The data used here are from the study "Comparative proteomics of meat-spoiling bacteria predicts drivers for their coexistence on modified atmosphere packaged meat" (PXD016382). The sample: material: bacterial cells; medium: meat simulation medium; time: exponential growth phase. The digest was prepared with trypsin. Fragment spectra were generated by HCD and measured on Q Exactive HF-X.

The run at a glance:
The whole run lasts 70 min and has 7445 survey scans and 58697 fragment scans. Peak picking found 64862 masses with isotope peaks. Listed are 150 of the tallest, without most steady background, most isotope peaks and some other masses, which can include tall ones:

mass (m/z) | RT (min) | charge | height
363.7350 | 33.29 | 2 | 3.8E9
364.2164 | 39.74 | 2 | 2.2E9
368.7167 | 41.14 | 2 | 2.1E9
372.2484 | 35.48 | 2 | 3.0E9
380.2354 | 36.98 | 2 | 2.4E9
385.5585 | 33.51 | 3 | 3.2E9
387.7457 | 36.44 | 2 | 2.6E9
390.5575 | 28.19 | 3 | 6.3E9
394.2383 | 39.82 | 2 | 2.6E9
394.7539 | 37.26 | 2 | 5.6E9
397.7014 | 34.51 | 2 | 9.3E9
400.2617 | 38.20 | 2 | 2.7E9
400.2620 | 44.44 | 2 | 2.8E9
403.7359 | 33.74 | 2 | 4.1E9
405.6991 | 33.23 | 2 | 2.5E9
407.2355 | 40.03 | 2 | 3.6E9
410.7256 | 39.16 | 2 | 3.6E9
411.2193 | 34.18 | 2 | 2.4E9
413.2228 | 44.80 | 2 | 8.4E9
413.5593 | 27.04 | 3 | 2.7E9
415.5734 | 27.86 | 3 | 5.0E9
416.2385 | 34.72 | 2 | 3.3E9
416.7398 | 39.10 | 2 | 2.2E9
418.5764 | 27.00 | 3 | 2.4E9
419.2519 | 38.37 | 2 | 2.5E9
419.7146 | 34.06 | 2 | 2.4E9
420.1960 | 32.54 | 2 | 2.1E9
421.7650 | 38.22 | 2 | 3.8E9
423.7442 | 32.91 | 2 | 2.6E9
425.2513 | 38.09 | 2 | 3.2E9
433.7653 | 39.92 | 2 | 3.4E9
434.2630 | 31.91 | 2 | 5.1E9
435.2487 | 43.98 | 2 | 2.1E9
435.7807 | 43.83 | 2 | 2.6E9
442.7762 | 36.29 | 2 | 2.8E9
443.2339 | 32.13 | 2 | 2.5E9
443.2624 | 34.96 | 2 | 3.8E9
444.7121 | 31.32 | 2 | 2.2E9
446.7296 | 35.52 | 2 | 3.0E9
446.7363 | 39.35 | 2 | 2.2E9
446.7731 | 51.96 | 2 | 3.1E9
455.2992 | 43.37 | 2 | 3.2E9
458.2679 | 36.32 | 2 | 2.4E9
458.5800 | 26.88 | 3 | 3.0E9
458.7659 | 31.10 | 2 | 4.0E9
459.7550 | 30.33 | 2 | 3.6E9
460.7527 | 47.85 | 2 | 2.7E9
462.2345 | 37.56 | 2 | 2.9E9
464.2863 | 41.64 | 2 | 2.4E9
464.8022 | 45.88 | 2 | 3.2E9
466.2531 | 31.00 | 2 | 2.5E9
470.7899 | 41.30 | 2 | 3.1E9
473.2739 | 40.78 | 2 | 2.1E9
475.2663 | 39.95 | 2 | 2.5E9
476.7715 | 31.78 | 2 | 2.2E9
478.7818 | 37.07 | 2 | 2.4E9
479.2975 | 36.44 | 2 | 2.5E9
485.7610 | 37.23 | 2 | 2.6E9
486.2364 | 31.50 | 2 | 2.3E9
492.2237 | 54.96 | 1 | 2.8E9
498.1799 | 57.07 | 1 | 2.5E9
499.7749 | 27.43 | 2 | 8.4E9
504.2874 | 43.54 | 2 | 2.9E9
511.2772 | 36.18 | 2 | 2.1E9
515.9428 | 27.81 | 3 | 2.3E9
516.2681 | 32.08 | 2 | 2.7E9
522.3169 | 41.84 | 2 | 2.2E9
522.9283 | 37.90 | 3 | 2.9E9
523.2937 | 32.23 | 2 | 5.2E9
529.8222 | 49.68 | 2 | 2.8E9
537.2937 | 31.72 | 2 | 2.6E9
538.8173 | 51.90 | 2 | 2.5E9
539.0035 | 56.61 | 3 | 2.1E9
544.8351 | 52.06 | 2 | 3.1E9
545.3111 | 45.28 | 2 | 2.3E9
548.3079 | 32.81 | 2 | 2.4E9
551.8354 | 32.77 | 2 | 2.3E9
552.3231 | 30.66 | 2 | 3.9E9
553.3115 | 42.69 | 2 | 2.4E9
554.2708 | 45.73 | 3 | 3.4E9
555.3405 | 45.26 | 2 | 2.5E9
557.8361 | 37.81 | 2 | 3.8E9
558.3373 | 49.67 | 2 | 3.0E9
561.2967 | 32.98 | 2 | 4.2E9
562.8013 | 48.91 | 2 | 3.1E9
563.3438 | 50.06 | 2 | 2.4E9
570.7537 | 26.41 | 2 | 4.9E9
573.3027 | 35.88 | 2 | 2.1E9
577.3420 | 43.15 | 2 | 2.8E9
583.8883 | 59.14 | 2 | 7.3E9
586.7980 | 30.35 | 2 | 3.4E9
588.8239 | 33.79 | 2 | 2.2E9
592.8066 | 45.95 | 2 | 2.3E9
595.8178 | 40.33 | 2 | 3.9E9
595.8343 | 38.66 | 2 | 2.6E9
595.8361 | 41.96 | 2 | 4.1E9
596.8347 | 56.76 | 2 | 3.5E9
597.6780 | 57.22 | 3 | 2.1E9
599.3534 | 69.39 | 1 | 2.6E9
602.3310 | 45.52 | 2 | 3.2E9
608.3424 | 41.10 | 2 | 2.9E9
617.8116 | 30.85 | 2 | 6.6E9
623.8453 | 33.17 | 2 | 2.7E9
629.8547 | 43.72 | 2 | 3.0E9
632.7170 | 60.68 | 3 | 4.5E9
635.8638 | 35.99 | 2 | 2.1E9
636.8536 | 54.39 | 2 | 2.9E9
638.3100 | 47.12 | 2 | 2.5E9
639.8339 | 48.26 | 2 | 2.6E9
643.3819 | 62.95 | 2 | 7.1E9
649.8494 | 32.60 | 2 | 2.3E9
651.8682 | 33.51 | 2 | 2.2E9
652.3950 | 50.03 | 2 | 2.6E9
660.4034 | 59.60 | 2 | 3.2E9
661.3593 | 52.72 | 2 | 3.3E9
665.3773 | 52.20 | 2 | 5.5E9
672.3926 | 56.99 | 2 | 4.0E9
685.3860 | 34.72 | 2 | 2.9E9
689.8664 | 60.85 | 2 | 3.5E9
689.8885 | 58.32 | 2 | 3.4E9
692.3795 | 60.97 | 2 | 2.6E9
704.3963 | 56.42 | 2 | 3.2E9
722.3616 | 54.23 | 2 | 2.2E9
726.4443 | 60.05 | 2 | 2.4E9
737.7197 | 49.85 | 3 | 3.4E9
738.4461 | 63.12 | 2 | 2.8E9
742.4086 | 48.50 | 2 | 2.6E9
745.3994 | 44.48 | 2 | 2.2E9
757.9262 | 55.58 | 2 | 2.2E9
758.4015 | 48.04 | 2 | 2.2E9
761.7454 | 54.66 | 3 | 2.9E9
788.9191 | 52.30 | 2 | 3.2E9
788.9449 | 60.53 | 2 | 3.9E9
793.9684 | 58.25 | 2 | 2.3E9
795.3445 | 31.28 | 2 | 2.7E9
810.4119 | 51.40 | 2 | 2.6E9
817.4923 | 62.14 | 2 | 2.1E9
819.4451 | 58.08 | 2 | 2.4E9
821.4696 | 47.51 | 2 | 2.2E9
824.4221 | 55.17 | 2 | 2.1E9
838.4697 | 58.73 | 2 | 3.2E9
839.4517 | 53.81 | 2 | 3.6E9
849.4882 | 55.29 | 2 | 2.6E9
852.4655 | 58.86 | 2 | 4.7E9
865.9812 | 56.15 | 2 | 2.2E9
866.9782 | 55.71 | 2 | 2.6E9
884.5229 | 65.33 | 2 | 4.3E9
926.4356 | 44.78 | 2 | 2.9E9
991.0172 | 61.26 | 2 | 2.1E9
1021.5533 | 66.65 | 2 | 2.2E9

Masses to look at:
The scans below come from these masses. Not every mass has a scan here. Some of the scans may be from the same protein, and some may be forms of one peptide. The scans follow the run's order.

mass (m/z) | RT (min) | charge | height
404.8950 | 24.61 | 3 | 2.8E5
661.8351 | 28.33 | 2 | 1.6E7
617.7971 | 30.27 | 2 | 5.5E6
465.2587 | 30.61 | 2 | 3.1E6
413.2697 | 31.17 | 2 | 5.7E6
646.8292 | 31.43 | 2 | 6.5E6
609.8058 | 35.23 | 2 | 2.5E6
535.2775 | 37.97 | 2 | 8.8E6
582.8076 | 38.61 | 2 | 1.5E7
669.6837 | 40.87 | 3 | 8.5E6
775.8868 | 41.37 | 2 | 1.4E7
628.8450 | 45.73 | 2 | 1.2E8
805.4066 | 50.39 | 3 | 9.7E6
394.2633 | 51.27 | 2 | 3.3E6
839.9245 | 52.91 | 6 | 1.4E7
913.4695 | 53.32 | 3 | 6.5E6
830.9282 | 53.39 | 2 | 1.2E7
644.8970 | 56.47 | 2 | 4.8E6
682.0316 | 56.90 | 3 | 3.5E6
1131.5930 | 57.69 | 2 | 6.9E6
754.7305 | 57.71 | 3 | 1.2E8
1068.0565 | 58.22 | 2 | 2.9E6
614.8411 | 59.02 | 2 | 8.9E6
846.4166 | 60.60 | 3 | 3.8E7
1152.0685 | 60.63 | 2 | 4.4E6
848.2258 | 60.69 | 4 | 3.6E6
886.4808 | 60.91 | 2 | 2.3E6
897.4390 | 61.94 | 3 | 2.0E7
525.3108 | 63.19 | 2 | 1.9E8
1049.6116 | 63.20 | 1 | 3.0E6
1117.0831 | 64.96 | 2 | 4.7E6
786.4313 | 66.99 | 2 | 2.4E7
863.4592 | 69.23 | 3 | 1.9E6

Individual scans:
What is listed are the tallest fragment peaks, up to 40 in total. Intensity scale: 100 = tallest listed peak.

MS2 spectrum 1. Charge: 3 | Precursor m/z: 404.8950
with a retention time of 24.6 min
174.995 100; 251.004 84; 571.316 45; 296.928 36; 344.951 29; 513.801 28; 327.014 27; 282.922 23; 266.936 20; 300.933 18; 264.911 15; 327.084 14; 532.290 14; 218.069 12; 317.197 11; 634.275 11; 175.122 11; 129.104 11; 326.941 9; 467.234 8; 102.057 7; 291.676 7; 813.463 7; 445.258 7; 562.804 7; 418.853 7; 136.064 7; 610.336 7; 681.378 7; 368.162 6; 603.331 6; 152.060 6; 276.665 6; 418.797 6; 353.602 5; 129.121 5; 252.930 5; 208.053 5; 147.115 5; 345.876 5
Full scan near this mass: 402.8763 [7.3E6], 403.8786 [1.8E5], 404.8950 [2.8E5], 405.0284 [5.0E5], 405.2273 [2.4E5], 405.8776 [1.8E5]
Ion assignments: y1 +R at 175.122, y3 +AA at 317.197, y4 +Q at 445.258, y5 +S at 532.290, y6 +A at 603.331, y8 +PL at 813.463, y10(2+) +GR at 513.801, y11(2+) +N(deam) at 571.316, b6 at 610.336, b7 +A at 681.378, y11-17(2+) at 562.804
Suggested sequence: AN(deam)GRPLASQAAR
Match confidence: 0.90
Protein: Penicillin-binding protein (BTBSAS_30099, A0A1D2KPS3)

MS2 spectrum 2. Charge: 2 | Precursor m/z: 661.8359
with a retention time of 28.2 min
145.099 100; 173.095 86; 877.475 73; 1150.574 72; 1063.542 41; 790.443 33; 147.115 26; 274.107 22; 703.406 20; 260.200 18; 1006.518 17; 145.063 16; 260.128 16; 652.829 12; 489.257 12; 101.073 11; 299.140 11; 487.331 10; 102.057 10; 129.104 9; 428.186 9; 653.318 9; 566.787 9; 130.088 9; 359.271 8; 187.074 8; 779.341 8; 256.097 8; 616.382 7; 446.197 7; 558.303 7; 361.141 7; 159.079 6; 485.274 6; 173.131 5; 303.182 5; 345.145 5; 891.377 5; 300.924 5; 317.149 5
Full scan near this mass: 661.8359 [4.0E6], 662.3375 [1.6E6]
Ion assignments: y1 +K at 147.115, y2 +I at 260.200, y3 +V at 359.271, y4 +Q at 487.331, y6 +SE at 703.406, y7 +S at 790.443, y8 +S at 877.475, y9 +E at 1006.518, y10 +G at 1063.542, y11 +S at 1150.574, b2 +TA at 173.095, b3 +S at 260.128, b4 +G at 317.149, b5 +E at 446.197, y1-18 at 129.104, y1-17 at 130.088, y11-18(2+) at 566.787, b4-18 at 299.140, b5-18 at 428.186, a2 at 145.099, p-18(2+) at 652.829, p-17(2+) at 653.318, internal-SG at 145.063, internal-AS at 159.079, internal-GE at 187.074, internal-SGE-18 at 256.097, internal-SGE at 274.107, internal-SEQ at 345.145, internal-SGES at 361.141, Imm-Q at 101.073, Imm-E at 102.057
Suggested sequence: TASGESSSEQVIK
Match confidence: 0.99
Protein: DUF1510 domain-containing protein (BTBSAS_110038, A0A291KHM4)

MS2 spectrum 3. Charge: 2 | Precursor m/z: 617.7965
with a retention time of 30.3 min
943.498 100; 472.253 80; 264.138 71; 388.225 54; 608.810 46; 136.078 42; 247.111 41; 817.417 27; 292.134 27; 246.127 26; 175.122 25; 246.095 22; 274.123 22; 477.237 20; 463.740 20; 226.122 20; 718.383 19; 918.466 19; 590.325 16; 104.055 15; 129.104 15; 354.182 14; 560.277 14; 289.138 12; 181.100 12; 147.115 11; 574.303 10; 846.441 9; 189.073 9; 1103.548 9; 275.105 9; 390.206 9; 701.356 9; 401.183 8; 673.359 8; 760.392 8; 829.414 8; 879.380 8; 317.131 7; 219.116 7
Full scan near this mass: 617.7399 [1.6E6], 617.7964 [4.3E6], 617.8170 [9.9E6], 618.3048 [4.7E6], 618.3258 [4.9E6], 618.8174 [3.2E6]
Ion assignments: y1 +K at 147.115, y4 +PSG at 388.225, y6 +GD at 560.277, y7 +I at 673.359, y8 +S at 760.392, y9 +G at 817.417, y10 +T at 918.466, y13 +GGA at 1103.548, b2 +MG at 189.073, b3 +G at 246.095, b4 +A at 317.131, y1-18 at 129.104, a4 at 289.138, Imm-M at 104.055
Suggested sequence: MGGATGSIGDPSGK
Match confidence: 0.99
Protein: Tyrosine--tRNA ligase (tyrS, A0A1D2LXI2)

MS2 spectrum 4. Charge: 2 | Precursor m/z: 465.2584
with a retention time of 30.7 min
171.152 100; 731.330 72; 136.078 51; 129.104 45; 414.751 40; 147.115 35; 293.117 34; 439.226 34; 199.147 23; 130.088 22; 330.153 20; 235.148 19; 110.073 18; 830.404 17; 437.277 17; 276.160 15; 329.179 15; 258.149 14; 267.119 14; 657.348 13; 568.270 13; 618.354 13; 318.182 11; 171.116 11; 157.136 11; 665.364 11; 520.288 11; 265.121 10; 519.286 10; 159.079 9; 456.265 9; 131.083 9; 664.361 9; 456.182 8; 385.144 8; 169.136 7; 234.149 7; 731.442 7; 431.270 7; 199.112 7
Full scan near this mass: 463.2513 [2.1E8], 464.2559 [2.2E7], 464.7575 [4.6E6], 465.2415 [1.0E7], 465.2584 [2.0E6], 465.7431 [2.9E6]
Ion assignments: none
Suggested sequence: unidentified

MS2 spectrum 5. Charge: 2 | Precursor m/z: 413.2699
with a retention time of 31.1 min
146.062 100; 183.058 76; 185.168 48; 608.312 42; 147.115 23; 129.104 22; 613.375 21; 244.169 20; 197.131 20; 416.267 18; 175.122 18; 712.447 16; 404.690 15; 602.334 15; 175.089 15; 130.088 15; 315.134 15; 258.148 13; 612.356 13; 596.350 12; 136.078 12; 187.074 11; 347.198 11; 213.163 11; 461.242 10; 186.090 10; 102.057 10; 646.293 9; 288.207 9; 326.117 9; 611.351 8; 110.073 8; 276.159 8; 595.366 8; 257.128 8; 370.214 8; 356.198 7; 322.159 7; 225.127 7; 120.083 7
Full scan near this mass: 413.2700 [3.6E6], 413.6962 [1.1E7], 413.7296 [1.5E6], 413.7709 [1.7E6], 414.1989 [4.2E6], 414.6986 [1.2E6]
Ion assignments: y1 +K at 147.115, y2 +P at 244.169, y5 +QQL at 613.375, y6 +V at 712.447, b2 +IV at 213.163, y1-18 at 129.104, y1-17 at 130.088, y5-17 at 596.350, a2 at 185.168, internal-VQQ at 356.198, internal-QQL at 370.214
Suggested sequence: IVQQLPK
Match confidence: 0.98
Protein: Penicillin-binding protein (BTBSAS_30099, A0A1D2KPS3)

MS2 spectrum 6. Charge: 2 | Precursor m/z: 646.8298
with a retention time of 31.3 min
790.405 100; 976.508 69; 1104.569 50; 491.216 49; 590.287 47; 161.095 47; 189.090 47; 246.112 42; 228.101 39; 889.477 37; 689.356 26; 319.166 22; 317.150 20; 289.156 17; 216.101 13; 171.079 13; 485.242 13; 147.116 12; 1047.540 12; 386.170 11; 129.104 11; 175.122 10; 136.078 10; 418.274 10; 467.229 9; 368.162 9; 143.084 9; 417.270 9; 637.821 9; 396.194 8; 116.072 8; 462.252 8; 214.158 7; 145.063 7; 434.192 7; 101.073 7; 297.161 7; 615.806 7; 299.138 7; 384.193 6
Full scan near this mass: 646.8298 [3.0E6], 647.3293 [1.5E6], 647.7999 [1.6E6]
Ion assignments: y1 +K at 147.116, y3 +GD at 319.166, y4 +D at 434.192, y5 +G at 491.216, y6 +V at 590.287, y7 +V at 689.356, y8 +T at 790.405, y9 +V at 889.477, y10 +S at 976.508, y11 +A at 1047.540, y12 +G at 1104.569, b2 +TS at 189.090, b3 +G at 246.112, b4 +A at 317.150, y1-18 at 129.104, b2-18 at 171.079, b3-18 at 228.101, b4-18 at 299.138, b5-18 at 386.170, b6-18 at 485.242, a2 at 161.095, a4 at 289.156, p-18(2+) at 637.821, internal-SG at 145.063, internal-SGA at 216.101
Suggested sequence: TSGASVTVVGDGDK
Match confidence: 0.99
Protein: Penicillin-binding protein (BTBSAS_30099, A0A1D2KPS3)

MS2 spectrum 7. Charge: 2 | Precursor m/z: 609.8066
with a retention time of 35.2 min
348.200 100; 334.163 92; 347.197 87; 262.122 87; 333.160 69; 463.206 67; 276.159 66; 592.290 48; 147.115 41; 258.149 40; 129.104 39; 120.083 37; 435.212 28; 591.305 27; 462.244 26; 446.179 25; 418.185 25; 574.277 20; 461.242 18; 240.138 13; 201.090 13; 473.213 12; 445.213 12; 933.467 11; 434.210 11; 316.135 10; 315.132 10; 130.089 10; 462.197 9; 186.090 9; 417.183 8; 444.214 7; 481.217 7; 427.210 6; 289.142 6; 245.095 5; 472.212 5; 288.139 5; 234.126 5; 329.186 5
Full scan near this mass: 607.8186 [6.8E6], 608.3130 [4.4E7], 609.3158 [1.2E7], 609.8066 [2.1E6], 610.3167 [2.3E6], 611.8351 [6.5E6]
Ion assignments: y1 +K at 147.115, y2 +E at 276.159, y3 +A at 347.197, y8 at 933.467, y1-17 at 130.089, y3-18 at 329.186, a3 at 258.149
Suggested sequence: DGLSQEELAEK
Match confidence: 0.70
Protein: XRE family transcriptional regulator (CNY62_00805, A0A1D2L0P0), if the peptide is right

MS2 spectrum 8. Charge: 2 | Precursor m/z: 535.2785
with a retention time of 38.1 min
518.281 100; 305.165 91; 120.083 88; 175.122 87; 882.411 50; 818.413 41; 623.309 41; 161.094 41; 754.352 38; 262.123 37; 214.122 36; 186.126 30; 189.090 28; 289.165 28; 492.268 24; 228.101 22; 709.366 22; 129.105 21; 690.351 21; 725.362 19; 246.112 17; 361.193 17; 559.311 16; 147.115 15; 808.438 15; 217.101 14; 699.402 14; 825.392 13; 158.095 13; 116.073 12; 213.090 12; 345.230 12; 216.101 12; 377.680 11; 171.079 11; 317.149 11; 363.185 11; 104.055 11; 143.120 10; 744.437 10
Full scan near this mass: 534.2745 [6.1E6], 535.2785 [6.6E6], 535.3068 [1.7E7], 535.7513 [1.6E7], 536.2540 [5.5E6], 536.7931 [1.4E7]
Ion assignments: y1 +K at 147.115, y6 at 709.366, y7 +V at 808.438, b2 +FN at 262.123, b3 +V at 361.193, y1-18 at 129.105, y7-64 at 744.437, Imm-M at 104.055, Imm-F at 120.083
Suggested sequence: FNVNTM(ox)LSK
Match confidence: 0.90
Protein: Tyrosine--tRNA ligase (tyrS, A0A1D2LXI2)

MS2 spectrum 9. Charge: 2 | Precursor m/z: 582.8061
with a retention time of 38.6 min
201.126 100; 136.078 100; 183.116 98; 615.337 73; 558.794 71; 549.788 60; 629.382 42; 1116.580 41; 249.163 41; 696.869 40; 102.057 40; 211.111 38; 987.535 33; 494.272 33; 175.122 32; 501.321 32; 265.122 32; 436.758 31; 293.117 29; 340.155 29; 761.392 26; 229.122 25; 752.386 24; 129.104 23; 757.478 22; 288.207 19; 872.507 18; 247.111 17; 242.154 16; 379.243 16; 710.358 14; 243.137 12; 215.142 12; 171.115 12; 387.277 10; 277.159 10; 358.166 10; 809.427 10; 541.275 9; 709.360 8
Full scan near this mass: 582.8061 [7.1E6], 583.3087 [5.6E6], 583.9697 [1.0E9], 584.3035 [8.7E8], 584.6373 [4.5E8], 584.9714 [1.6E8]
Ion assignments: y7 at 709.360, b2 +LD at 229.122, b2-18 at 211.111, b3-17 at 340.155, a2 at 201.126
Suggested sequence: LDQVEFGTAGK
Match confidence: 0.60
Protein: Penicillin-binding protein (BTBSAS_30099, A0A1D2KPS3), if the peptide is right

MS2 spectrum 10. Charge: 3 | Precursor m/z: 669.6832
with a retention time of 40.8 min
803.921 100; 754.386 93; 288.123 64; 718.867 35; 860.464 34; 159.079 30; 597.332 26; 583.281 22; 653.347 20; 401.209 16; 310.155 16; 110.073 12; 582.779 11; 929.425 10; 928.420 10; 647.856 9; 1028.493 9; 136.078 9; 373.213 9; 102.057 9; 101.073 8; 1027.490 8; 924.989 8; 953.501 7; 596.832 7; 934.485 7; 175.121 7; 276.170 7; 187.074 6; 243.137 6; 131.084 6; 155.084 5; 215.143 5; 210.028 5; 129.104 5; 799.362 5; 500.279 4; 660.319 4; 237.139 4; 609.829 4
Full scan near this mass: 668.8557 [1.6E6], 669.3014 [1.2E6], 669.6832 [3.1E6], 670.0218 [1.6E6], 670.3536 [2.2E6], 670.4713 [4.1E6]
Ion assignments: y1 +R at 175.121, y2 +T at 276.170, y8 at 934.485, y10(2+) +QR at 609.829, y11(2+) +S at 653.347, y12(2+) +M at 718.867, y13(2+) +A at 754.386, y14(2+) +V at 803.921, y15(2+) +I at 860.464, y16(2+) +E at 924.989, y17(2+) +G at 953.501, b2 +TG at 159.079, b3 +E at 288.123, b4 +I at 401.209, b5 +V at 500.279, a2 at 131.084, a4 at 373.213, internal-GE at 187.074, internal-EI-28 at 215.143, internal-EI at 243.137, Imm-Q at 101.073, Imm-E at 102.057
Suggested sequence: TGEIVAMSQRPTFNAQTR
Match confidence: 0.99
Protein: Penicillin-binding protein (BTBSAS_30099, A0A1D2KPS3)

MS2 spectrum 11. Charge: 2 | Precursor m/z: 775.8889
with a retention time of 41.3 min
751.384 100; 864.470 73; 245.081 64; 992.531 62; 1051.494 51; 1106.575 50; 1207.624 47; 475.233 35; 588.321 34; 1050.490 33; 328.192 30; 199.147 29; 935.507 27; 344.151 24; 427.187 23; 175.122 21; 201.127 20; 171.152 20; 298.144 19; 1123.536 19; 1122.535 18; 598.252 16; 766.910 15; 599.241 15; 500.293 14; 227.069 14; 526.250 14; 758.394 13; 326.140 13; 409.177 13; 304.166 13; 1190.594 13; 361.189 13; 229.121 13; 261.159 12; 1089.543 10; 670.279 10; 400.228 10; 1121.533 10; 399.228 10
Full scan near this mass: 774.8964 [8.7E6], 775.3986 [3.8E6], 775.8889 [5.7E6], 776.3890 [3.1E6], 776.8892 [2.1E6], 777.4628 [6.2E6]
Ion assignments: y1 +R at 175.122, y2 +E at 304.166, y3 +G at 361.189, y4 +N at 475.233, y5 +I at 588.321, y6 +Y at 751.384, y7 +I at 864.470, y8 +A at 935.507, y9 +G at 992.531, y10 +N at 1106.575, y11 +T at 1207.624, b2 +ED at 245.081, b3 +V at 344.151, y10-17 at 1089.543, y11-17 at 1190.594, b2-18 at 227.069, b3-18 at 326.140, b4-18 at 427.187, b6-18 at 598.252, b6-17 at 599.241, b7-17 at 670.279, internal-VT at 201.127
Suggested sequence: EDVTNGAIYINGER
Match confidence: 0.99
Protein: Tyrosine--tRNA ligase (tyrS, A0A1D2LXI2)

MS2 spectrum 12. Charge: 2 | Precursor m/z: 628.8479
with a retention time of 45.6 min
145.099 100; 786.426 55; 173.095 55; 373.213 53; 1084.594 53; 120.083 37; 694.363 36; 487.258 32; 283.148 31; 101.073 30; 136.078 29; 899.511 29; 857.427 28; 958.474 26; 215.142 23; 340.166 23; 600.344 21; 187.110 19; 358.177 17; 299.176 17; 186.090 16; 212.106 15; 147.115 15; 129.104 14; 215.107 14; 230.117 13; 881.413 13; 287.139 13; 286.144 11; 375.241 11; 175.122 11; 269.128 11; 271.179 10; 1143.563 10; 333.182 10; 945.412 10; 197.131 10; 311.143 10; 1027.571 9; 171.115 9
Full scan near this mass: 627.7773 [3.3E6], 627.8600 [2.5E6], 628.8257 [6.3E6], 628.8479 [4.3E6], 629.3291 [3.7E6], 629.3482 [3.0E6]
Ion assignments: y1 +K at 147.115, y3 +PE at 373.213, y4 +N at 487.258, y5 +L at 600.344, y6 +W at 786.426, y7 +I at 899.511, y9 +GA at 1027.571, y10 +G at 1084.594, b2 +TA at 173.095, b3 +G at 230.117, b4 +G at 287.139, b5 +A at 358.177, y1-18 at 129.104, b3-18 at 212.106, b4-18 at 269.128, b5-18 at 340.166, a2 at 145.099, internal-AGG at 186.090, internal-GGAI at 299.176
Suggested sequence: TAGGAIWLNPEK
Match confidence: 0.99
Protein: Tyrosine--tRNA ligase (tyrS, A0A1D2LXI2)

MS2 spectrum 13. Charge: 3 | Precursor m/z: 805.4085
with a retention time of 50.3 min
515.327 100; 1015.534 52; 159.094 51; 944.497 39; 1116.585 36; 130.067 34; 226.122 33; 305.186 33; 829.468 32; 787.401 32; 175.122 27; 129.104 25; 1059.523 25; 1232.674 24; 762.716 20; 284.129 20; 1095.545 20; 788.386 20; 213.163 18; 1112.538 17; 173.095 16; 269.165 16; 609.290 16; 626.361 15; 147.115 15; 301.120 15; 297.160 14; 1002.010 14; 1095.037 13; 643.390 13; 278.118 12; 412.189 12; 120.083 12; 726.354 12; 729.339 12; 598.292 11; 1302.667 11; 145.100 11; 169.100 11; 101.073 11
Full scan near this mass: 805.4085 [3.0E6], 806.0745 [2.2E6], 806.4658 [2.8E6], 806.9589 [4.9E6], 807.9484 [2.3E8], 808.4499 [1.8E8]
Ion assignments: y1 +K at 147.115, y3 +GT at 305.186, y5 +PI at 515.327, y6 +Q at 643.390, y7 +W at 829.468, y8 +D at 944.497, y9 +A at 1015.534, y10 +T at 1116.585, y11 +W at 1302.667, y17(2+) at 1002.010, y18(2+) +D at 1059.523, y19(2+) +A at 1095.037, y20(3+) +P at 762.716, b3 +AGP at 226.122, b4 +A at 297.160, b5 +D at 412.189, b8 +SNI at 726.354, b11 +KEE at 1112.538, y1-18 at 129.104, y6-17 at 626.361, a2 at 101.073, a4 at 269.165, internal-TA-28 at 145.100, internal-PA at 169.100, internal-TA at 173.095, internal-PAD at 284.129, internal-PADSNI at 598.292, Imm-W at 159.094, y19(2+) isotope at 1095.545
Suggested sequence: AGPADSNIKEEWTADWQPIGTK
Match confidence: 0.99
Protein: DUF1510 domain-containing protein (BTBSAS_110038, A0A291KHM4)

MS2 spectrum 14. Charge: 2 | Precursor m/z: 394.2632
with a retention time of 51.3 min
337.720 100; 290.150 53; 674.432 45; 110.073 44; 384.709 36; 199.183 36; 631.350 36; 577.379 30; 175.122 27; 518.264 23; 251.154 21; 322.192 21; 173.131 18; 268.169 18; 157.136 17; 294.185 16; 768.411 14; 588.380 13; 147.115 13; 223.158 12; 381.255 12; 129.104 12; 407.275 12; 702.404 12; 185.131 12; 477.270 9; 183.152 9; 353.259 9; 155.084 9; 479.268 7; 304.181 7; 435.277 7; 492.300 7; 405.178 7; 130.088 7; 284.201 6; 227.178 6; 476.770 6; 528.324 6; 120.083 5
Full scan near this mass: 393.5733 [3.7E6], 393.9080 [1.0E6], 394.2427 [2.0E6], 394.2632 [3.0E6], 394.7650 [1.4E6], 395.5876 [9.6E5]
Ion assignments: y1 +K at 147.115, y2 +F at 294.185, y3 +I at 407.275, y5 +GI at 577.379, y6 +P at 674.432, y6(2+) at 337.720, b3 +LPG at 268.169, b4 +I at 381.255, y1-18 at 129.104, y1-17 at 130.088, a2 at 183.152, a4 at 353.259, internal-GII at 284.201, internal-PGIIF at 528.324, Imm-F at 120.083
Suggested sequence: LPGIIFK
Match confidence: 0.99
Protein: Penicillin-binding protein (BTBSAS_30099, A0A1D2KPS3)
Probably co-isolated: IIALHLLDDR (3+, m/z 393.57): y1 at 175.122, b2 at 227.178, y2 at 290.150, y3 at 405.178, y4 at 518.264, y5 at 631.350, y6 at 768.411

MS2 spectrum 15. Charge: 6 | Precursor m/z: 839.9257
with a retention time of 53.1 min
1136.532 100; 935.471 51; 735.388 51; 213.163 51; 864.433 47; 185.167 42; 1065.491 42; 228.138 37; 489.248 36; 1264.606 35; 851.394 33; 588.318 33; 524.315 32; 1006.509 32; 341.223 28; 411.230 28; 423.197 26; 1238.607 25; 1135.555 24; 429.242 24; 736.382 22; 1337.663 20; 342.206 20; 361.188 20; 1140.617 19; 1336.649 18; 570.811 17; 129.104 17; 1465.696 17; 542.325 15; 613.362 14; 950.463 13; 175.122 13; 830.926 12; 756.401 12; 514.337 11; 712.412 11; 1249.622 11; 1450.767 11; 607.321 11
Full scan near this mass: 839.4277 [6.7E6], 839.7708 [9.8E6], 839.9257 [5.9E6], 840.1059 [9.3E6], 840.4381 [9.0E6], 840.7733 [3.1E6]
Ion assignments: none
Suggested sequence: none found

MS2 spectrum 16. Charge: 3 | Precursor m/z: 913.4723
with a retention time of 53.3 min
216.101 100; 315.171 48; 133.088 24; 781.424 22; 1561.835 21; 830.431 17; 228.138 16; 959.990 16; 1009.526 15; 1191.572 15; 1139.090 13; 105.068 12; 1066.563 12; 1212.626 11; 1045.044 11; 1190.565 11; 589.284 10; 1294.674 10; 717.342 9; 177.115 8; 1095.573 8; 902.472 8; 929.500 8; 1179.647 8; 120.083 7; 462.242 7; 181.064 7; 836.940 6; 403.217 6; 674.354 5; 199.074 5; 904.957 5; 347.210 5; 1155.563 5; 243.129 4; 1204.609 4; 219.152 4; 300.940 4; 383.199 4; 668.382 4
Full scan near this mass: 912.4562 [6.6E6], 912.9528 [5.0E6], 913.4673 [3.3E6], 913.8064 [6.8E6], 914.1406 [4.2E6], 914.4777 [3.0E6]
Ion assignments: none
Suggested sequence: none found

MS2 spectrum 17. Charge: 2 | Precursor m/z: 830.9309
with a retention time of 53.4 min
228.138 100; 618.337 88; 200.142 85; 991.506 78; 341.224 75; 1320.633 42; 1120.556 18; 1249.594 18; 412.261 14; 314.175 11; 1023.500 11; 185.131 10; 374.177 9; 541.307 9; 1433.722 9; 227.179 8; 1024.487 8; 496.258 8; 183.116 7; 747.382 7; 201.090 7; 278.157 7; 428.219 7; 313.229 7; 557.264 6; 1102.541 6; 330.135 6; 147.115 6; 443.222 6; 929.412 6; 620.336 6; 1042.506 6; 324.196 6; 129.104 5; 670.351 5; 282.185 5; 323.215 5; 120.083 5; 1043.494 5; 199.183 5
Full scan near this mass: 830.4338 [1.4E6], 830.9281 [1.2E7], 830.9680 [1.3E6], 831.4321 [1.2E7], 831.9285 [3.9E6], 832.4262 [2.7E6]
Ion assignments: y1 +K at 147.115, y2 +M at 278.157, y6 at 618.337, y7 +E at 747.382, y9 +PF at 991.506, y9(2+) at 496.258, y10 +E at 1120.556, y11 +E at 1249.594, y12 +A at 1320.633, y13 +I at 1433.722, b2 +NL at 228.138, b3 +I at 341.224, b4 +A at 412.261, b5 +E at 541.307, b6 +E at 670.351, y1-18 at 129.104, y10-18 at 1102.541, b3-18 at 323.215, b3-17 at 324.196, a2 at 200.142, a3 at 313.229, internal-IA at 185.131, internal-LI-28 at 199.183, internal-AE at 201.090, internal-LI at 227.179, internal-IAE at 314.175, internal-AEE at 330.135, internal-EPF at 374.177, internal-IAEE at 443.222, Imm-F at 120.083
Suggested sequence: NLIAEEPFEPGSVMK
Match confidence: 0.99
Protein: Penicillin-binding protein (BTBSAS_30099, A0A1D2KPS3)

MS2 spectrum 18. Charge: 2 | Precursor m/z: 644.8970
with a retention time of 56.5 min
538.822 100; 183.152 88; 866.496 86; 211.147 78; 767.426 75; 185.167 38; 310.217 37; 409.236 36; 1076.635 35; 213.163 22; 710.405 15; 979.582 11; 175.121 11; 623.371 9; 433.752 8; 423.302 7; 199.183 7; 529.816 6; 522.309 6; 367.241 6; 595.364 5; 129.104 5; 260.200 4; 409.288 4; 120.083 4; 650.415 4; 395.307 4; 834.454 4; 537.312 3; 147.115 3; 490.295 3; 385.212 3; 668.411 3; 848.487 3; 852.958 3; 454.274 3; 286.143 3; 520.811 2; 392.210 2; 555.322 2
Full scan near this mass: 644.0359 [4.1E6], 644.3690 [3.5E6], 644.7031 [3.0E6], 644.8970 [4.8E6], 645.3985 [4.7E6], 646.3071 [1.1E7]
Ion assignments: none
Suggested sequence: unidentified

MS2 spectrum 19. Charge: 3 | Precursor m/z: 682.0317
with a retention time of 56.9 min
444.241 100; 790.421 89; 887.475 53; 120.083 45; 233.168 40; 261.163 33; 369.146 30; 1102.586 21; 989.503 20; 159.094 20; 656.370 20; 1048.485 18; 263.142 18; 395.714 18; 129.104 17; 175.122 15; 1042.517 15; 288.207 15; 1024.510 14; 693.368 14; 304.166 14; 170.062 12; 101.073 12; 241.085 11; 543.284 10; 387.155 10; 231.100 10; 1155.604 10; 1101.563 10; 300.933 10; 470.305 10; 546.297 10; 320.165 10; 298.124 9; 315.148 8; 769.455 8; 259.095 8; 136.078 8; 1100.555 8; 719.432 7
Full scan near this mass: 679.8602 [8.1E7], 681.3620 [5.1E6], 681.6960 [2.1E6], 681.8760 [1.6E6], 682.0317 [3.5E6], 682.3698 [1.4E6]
Ion assignments: y1 +R at 175.122, y2 +E at 304.166, y4 +LE at 546.297, y5 +F at 693.368, y6 +P at 790.421, y6(2+) at 395.714, y7 +P at 887.475, y7(2+) at 444.241, b2 +EE at 259.095, b3 +Q at 387.155, b9 at 1042.517, b10 +L at 1155.604, b2-18 at 241.085, b3-18 at 369.146, b9-18 at 1024.510, a2 at 231.100, internal-FL-28 at 233.168, internal-FL at 261.163, internal-KLDL at 470.305, Imm-Q at 101.073, Imm-F at 120.083
Suggested sequence: EEQLGEKLDLPPFLEER as its M+2 isotope
Match confidence: 0.99
Protein: Ring-cleaving dioxygenase (CNY62_03530, A0A1D2LPZ3)

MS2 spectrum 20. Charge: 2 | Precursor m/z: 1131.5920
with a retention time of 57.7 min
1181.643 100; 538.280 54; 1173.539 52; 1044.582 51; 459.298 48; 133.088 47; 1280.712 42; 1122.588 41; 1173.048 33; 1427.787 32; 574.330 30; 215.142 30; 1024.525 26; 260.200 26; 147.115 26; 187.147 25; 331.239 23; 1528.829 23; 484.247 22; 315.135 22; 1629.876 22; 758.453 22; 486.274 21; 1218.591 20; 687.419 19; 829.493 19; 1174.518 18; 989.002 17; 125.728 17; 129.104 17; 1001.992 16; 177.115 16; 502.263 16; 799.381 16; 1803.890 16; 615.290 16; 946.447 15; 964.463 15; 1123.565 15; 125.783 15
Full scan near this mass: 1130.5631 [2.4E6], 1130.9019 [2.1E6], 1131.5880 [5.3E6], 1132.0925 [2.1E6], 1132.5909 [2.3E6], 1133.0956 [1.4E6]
Ion assignments: y1 +K at 147.115, y2 +I at 260.200, y3 +A at 331.239, y4 +Q at 459.298, y5 +D at 574.330, y6 +L at 687.419, y7 +A at 758.453, y8 +A at 829.493, y10 +SQ at 1044.582, y11 +H at 1181.643, y12 +V at 1280.712, y13 +F at 1427.787, y14 +T at 1528.829, y15 +T at 1629.876, y18(2+) +SEM at 989.002, y19(2+) +A at 1024.525, b2 +TL at 215.142, b5 +ASE at 502.263, b11 at 1218.591, b17 at 1803.890, b19(2+) +QA at 1001.992, y1-18 at 129.104, b5-18 at 484.247, b6-18 at 615.290, b9-18 at 964.463, a2 at 187.147, p-18(2+) at 1122.588, internal-DQA at 315.135
Suggested sequence: TLASEMTTFVHSQAALDQAIK
Match confidence: 0.99
Protein: Tyrosine--tRNA ligase (tyrS, A0A1D2LXI2)

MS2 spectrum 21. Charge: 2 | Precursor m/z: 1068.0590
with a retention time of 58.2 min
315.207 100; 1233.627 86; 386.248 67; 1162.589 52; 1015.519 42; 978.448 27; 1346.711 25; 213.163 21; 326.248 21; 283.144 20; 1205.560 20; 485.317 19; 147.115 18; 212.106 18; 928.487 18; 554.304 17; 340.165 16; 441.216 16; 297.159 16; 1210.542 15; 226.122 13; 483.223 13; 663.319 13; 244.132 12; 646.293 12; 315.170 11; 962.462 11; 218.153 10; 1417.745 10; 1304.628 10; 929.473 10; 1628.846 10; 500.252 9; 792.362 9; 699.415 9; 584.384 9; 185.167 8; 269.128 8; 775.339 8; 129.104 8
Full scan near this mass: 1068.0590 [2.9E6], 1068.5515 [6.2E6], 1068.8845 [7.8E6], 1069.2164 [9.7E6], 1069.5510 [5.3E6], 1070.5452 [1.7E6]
Ion assignments: y1 +K at 147.115, y8 at 978.448, y10 +TM at 1210.542, b2 +VI at 213.163, b3 +L at 326.248, y1-18 at 129.104, a2 at 185.167
Suggested sequence: VILLTNGNVTMPDMTNWSK as its M+1 isotope
Match confidence: 0.75
Protein: Penicillin-binding protein (BTBSAS_30099, A0A1D2KPS3), if the peptide is right

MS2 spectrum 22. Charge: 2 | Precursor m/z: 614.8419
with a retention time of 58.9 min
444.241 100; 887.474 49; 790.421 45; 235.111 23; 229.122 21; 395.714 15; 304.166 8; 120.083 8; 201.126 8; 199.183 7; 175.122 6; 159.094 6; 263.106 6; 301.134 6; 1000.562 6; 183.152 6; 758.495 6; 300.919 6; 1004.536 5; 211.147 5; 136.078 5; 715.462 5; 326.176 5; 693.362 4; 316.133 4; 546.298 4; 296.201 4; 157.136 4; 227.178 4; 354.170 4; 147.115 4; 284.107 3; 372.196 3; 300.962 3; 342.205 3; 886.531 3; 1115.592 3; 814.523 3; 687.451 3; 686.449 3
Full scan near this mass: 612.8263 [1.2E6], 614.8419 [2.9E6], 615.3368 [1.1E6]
Ion assignments: y1 +R at 175.122, y2 +E at 304.166, y4 +LE at 546.298, y5 +F at 693.362, y6 +P at 790.421, y6(2+) at 395.714, y7 +P at 887.474, y7(2+) at 444.241, y8 +L at 1000.562, y9 +D at 1115.592, b2 +LD at 229.122, b3 +L at 342.205, a2 at 201.126, internal-LP-28 at 183.152, internal-LP at 211.147, internal-DLP at 326.176, Imm-F at 120.083
Suggested sequence: LDLPPFLEER
Match confidence: 0.99
Protein: Ring-cleaving dioxygenase (CNY62_03530, A0A1D2LPZ3)

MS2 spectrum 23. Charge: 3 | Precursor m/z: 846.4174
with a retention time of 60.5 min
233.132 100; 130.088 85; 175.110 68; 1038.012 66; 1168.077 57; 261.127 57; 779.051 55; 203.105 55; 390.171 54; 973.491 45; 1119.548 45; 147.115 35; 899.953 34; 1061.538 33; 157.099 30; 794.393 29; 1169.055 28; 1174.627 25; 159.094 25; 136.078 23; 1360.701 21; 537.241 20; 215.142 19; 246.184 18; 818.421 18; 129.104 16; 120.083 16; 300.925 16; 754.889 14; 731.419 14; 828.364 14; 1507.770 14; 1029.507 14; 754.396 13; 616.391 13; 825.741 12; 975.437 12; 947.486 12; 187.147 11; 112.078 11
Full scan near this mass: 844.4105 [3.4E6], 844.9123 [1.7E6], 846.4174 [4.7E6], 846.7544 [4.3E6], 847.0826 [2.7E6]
Ion assignments: y1 +K at 147.115, y2 +V at 246.184, y5 +RDV at 616.391, y6 +D at 731.419, y8 +TD at 947.486, y9 +N at 1061.538, y10 +L at 1174.627, y11 +W at 1360.701, y12 +F at 1507.770, y12(2+) at 754.396, y13(2+) +Q at 818.421, y14(2+) +Y at 899.953, y15(2+) +F at 973.491, y16(2+) +E at 1038.012, y17(2+) +Y at 1119.548, y18(2+) +P at 1168.077, y18(3+) at 779.051, b2 +TT at 203.105, y1-18 at 129.104, y1-17 at 130.088, y16-17(2+) at 1029.507, a2 at 175.110, internal-PY-28 at 233.132, internal-PY at 261.127, internal-PYE at 390.171, internal-PYEF at 537.241, internal-PYEFYQ at 828.364, Imm-F at 120.083, Imm-Y at 136.078, Imm-W at 159.094
Suggested sequence: TTPYEFYQFWLNTDDRDVVK
Match confidence: 0.99
Protein: Tyrosine--tRNA ligase (tyrS, A0A1D2LXI2)

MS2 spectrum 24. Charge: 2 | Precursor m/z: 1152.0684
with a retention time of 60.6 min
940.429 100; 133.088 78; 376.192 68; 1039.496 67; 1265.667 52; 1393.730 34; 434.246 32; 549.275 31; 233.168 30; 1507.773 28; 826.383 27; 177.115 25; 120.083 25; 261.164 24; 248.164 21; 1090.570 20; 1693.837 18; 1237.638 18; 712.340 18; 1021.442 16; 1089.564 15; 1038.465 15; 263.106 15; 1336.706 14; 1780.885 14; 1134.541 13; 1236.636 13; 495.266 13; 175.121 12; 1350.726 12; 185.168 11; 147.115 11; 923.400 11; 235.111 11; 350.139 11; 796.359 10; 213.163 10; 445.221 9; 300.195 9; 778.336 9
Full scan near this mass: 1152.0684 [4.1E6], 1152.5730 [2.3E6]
Ion assignments: y1 +K at 147.115, y2 +T at 248.164, y3 +W at 434.246, y4 +D at 549.275, y5 +Y at 712.340, y6 +N at 826.383, y7 +N at 940.429, y8 +V at 1039.496, y10 +IL at 1265.667, y11 +A at 1336.706, y12 +G at 1393.730, y13 +N at 1507.773, y15 +GE at 1693.837, y16 +S at 1780.885, b2 +LF at 261.164, b3 +D at 376.192, b7 at 796.359, b10 +NGA at 1038.465, y7-17 at 923.400, b10-17 at 1021.442, a2 at 233.168, internal-LV-28 at 185.168, internal-LV at 213.163, internal-FS at 235.111, internal-FD at 263.106, internal-DFS at 350.139, Imm-F at 120.083
Suggested sequence: LFDFSGENGAILVNNYDWTK
Match confidence: 0.99
Protein: Tyrosine--tRNA ligase (tyrS, A0A1D2LXI2)

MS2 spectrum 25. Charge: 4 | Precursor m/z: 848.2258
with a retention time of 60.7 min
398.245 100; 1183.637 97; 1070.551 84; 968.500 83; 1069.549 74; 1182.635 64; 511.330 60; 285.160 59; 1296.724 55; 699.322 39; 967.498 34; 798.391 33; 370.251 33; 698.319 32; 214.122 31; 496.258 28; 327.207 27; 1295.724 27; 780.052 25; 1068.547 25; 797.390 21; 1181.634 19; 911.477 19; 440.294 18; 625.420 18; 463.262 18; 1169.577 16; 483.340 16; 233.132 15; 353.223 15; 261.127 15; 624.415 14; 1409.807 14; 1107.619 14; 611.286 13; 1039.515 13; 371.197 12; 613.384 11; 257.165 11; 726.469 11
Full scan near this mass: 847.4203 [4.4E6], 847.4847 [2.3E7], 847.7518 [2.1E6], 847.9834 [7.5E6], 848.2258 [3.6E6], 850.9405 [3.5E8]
Ion assignments: none
Suggested sequence: no reliable match

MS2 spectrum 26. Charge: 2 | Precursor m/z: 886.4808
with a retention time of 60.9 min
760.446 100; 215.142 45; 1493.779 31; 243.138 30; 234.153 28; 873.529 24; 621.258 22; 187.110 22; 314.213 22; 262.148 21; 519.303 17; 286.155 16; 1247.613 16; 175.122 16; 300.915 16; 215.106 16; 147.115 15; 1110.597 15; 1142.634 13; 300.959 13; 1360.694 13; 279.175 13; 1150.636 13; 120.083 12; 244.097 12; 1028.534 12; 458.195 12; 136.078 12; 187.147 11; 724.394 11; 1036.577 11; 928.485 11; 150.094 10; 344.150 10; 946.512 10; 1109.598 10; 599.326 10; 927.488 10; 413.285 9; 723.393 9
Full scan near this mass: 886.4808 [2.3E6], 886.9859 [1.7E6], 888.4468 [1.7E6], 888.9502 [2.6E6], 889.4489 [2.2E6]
Ion assignments: none
Suggested sequence: unidentified

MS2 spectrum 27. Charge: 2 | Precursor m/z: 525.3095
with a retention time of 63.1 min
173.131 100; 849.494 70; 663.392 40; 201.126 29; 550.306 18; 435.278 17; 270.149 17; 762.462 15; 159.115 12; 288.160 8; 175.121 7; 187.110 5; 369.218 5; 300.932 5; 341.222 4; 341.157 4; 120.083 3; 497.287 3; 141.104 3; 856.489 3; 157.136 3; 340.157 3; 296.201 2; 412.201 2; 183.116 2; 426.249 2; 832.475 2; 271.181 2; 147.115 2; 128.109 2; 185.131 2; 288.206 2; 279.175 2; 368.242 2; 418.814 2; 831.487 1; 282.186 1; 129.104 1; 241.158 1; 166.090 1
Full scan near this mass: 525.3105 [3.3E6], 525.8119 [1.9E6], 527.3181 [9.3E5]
Ion assignments: y1 +R at 175.121, y2 +L at 288.206, y3 +F at 435.278, y4 +D at 550.306, y5 +L at 663.392, y6 +V at 762.462, y7 +S at 849.494, b2 +SL at 201.126, b3 +S at 288.160, y2-17 at 271.181, y7-18 at 831.487, y7-17 at 832.475, b2-18 at 183.116, b3-18 at 270.149, b4-18 at 369.218, a2 at 173.131, internal-SV-28 at 159.115, internal-SV at 187.110, Imm-F at 120.083
Suggested sequence: SLSVLDFLR
Match confidence: 0.99
Protein: Tyrosine--tRNA ligase (tyrS, A0A1D2LXI2)

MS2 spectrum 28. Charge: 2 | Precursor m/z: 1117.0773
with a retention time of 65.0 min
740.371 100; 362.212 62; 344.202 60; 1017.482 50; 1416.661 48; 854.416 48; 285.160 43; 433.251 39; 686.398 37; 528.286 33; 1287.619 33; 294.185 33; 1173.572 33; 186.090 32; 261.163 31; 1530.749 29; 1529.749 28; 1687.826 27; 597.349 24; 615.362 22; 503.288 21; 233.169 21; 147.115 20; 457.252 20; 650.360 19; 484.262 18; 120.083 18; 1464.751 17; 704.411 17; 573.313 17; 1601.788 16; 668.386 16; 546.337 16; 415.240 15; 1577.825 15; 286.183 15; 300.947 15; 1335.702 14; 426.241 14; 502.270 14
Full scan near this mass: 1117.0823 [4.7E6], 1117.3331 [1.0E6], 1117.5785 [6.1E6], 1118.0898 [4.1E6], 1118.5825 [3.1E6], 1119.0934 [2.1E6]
Ion assignments: y1 +K at 147.115, y2 +F at 294.185, y3 +Y at 457.252, y4 +A at 528.286, y6 +PD at 740.371, y7 +N at 854.416, y8 +Y at 1017.482, y10 +GV at 1173.572, y11 +N at 1287.619, y12 +E at 1416.661, y13 +I at 1529.749, y15 +SA at 1687.826, b2 +IF at 261.163, b3 +T at 362.212, b5 +LA at 546.337, b7 +SA at 704.411, b3-18 at 344.202, b6-18 at 615.362, b7-18 at 686.398, a2 at 233.169, internal-FTLA at 433.251, Imm-F at 120.083, y13 isotope at 1530.749
Suggested sequence: IFTLASAIENGVYNPDAYFK
Match confidence: 0.80
Runners-up: IFTALSAIENGVYNPDAYFK (0.15)
Protein: Penicillin-binding protein (BTBSAS_30099, A0A1D2KPS3), if the peptide is right

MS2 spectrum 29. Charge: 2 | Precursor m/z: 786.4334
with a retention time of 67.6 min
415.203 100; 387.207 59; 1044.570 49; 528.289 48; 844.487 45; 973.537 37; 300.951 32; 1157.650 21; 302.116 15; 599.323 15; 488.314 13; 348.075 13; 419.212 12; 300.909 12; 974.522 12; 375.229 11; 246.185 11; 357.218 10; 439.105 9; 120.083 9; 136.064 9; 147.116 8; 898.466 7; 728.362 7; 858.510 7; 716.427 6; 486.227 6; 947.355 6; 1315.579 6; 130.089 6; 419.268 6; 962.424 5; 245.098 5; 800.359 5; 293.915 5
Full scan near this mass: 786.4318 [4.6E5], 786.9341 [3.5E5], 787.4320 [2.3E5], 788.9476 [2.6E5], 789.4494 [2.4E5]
Ion assignments: none
Suggested sequence: no reliable match

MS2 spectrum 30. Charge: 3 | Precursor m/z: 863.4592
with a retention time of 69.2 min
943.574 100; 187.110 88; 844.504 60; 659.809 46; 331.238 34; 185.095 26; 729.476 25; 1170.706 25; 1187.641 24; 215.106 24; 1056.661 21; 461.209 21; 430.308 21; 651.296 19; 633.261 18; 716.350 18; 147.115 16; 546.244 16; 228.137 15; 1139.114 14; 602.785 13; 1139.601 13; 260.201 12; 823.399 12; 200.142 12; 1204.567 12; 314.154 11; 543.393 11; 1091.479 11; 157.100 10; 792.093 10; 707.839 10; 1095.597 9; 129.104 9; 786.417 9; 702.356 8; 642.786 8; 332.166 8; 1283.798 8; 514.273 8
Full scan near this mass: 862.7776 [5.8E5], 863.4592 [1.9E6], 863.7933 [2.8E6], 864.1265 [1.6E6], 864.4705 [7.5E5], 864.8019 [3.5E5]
Ion assignments: y1 +K at 147.115, y2 +L at 260.201, y3 +A at 331.238, y4 +V at 430.308, y5 +L at 543.393, y6 +W at 729.476, y7 +D at 844.504, y8 +V at 943.574, y9 +I at 1056.661, y10 +N at 1170.706, y11 +L at 1283.798, y19(2+) at 1095.597, y20(2+) +S at 1139.114, y21(2+) +P at 1187.641, y21(3+) at 792.093, b2 +DV at 215.106, b15(2+) at 823.399, y1-18 at 129.104, a2 at 187.110, internal-PS-28 at 157.100, internal-PS at 185.095, internal-LN-28 at 200.142, internal-LN at 228.137, internal-PSF-18 at 314.154, internal-PSF at 332.166, internal-PSFE at 461.209, internal-IVDW at 514.273, internal-PSFEGD at 633.261
Suggested sequence: DVPSFEGDKNSELNIVDWLVALK
Match confidence: 0.99
Protein: Tyrosine--tRNA ligase (tyrS, A0A1D2LXI2)

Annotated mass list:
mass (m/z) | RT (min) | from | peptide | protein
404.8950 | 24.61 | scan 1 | AN(deam)GRPLASQAAR | Penicillin-binding protein (A0A1D2KPS3)
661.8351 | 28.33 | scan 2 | TASGESSSEQVIK | DUF1510 domain-containing protein (A0A291KHM4)
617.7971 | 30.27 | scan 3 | MGGATGSIGDPSGK | tyrS
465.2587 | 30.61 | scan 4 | unlabelled | -
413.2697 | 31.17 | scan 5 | IVQQLPK | Penicillin-binding protein (A0A1D2KPS3)
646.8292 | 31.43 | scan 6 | TSGASVTVVGDGDK | Penicillin-binding protein (A0A1D2KPS3)
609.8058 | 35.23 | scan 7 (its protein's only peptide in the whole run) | DGLSQEELAEK (uncertain) | XRE family transcriptional regulator (A0A1D2L0P0), if the peptide is right (rests on one peptide)
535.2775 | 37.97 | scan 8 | FNVNTM(ox)LSK | tyrS
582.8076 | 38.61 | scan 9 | LDQVEFGTAGK (uncertain) | Penicillin-binding protein (A0A1D2KPS3), if the peptide is right
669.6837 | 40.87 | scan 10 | TGEIVAMSQRPTFNAQTR | Penicillin-binding protein (A0A1D2KPS3)
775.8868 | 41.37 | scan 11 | EDVTNGAIYINGER | tyrS
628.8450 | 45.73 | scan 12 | TAGGAIWLNPEK | tyrS
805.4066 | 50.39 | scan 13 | AGPADSNIKEEWTADWQPIGTK | DUF1510 domain-containing protein (A0A291KHM4)
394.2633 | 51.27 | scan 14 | LPGIIFK | Penicillin-binding protein (A0A1D2KPS3)
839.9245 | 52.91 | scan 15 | unlabelled | -
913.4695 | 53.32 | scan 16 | unlabelled | -
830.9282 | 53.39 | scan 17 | NLIAEEPFEPGSVMK | Penicillin-binding protein (A0A1D2KPS3)
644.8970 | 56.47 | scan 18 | unlabelled | -
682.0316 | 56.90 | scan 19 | EEQLGEKLDLPPFLEER as its M+2 isotope | Ring-cleaving dioxygenase (A0A1D2LPZ3)
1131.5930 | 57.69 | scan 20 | TLASEMTTFVHSQAALDQAIK | tyrS
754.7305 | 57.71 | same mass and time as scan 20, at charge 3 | TLASEMTTFVHSQAALDQAIK | tyrS
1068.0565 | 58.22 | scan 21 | VILLTNGNVTMPDMTNWSK as its M+1 isotope (uncertain) | Penicillin-binding protein (A0A1D2KPS3), if the peptide is right
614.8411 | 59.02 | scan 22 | LDLPPFLEER | Ring-cleaving dioxygenase (A0A1D2LPZ3)
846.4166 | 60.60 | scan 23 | TTPYEFYQFWLNTDDRDVVK | tyrS
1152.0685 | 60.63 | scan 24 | LFDFSGENGAILVNNYDWTK | tyrS
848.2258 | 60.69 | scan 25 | unlabelled | -
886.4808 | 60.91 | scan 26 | unlabelled | -
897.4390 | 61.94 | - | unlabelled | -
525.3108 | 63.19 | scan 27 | SLSVLDFLR | tyrS
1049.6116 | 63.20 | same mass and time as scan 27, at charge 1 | SLSVLDFLR | tyrS
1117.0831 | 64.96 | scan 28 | IFTLASAIENGVYNPDAYFK (uncertain) | Penicillin-binding protein (A0A1D2KPS3), if the peptide is right
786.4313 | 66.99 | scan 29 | unlabelled | -
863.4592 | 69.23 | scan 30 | DVPSFEGDKNSELNIVDWLVALK | tyrS

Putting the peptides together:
- Scans 1, 5, 6, 10, 14 and 17: 6 peptides of Penicillin-binding protein (BTBSAS_30099, A0A1D2KPS3). These scans cover residues 39-50, 154-160, 277-294, 303-317 and 617-637 of its 749 residues. Scans 9, 21 and 28 may belong here too.
- Scans 2 and 13: 2 peptides of DUF1510 domain-containing protein (BTBSAS_110038, A0A291KHM4). These scans cover residues 87-99 and 126-147 of its 236 residues.
- Scans 3, 8, 11, 12, 20, 23, 24, 27 and 30: 9 peptides of Tyrosine--tRNA ligase (tyrS, A0A1D2LXI2). These scans cover residues 69-82, 108-136, 142-150, 234-265, 297-317, 341-363 and 373-386 of its 420 residues.
- Scans 19 and 22: 2 peptides of Ring-cleaving dioxygenase (CNY62_03530, A0A1D2LPZ3). These scans cover residues 284-300 of its 312 residues.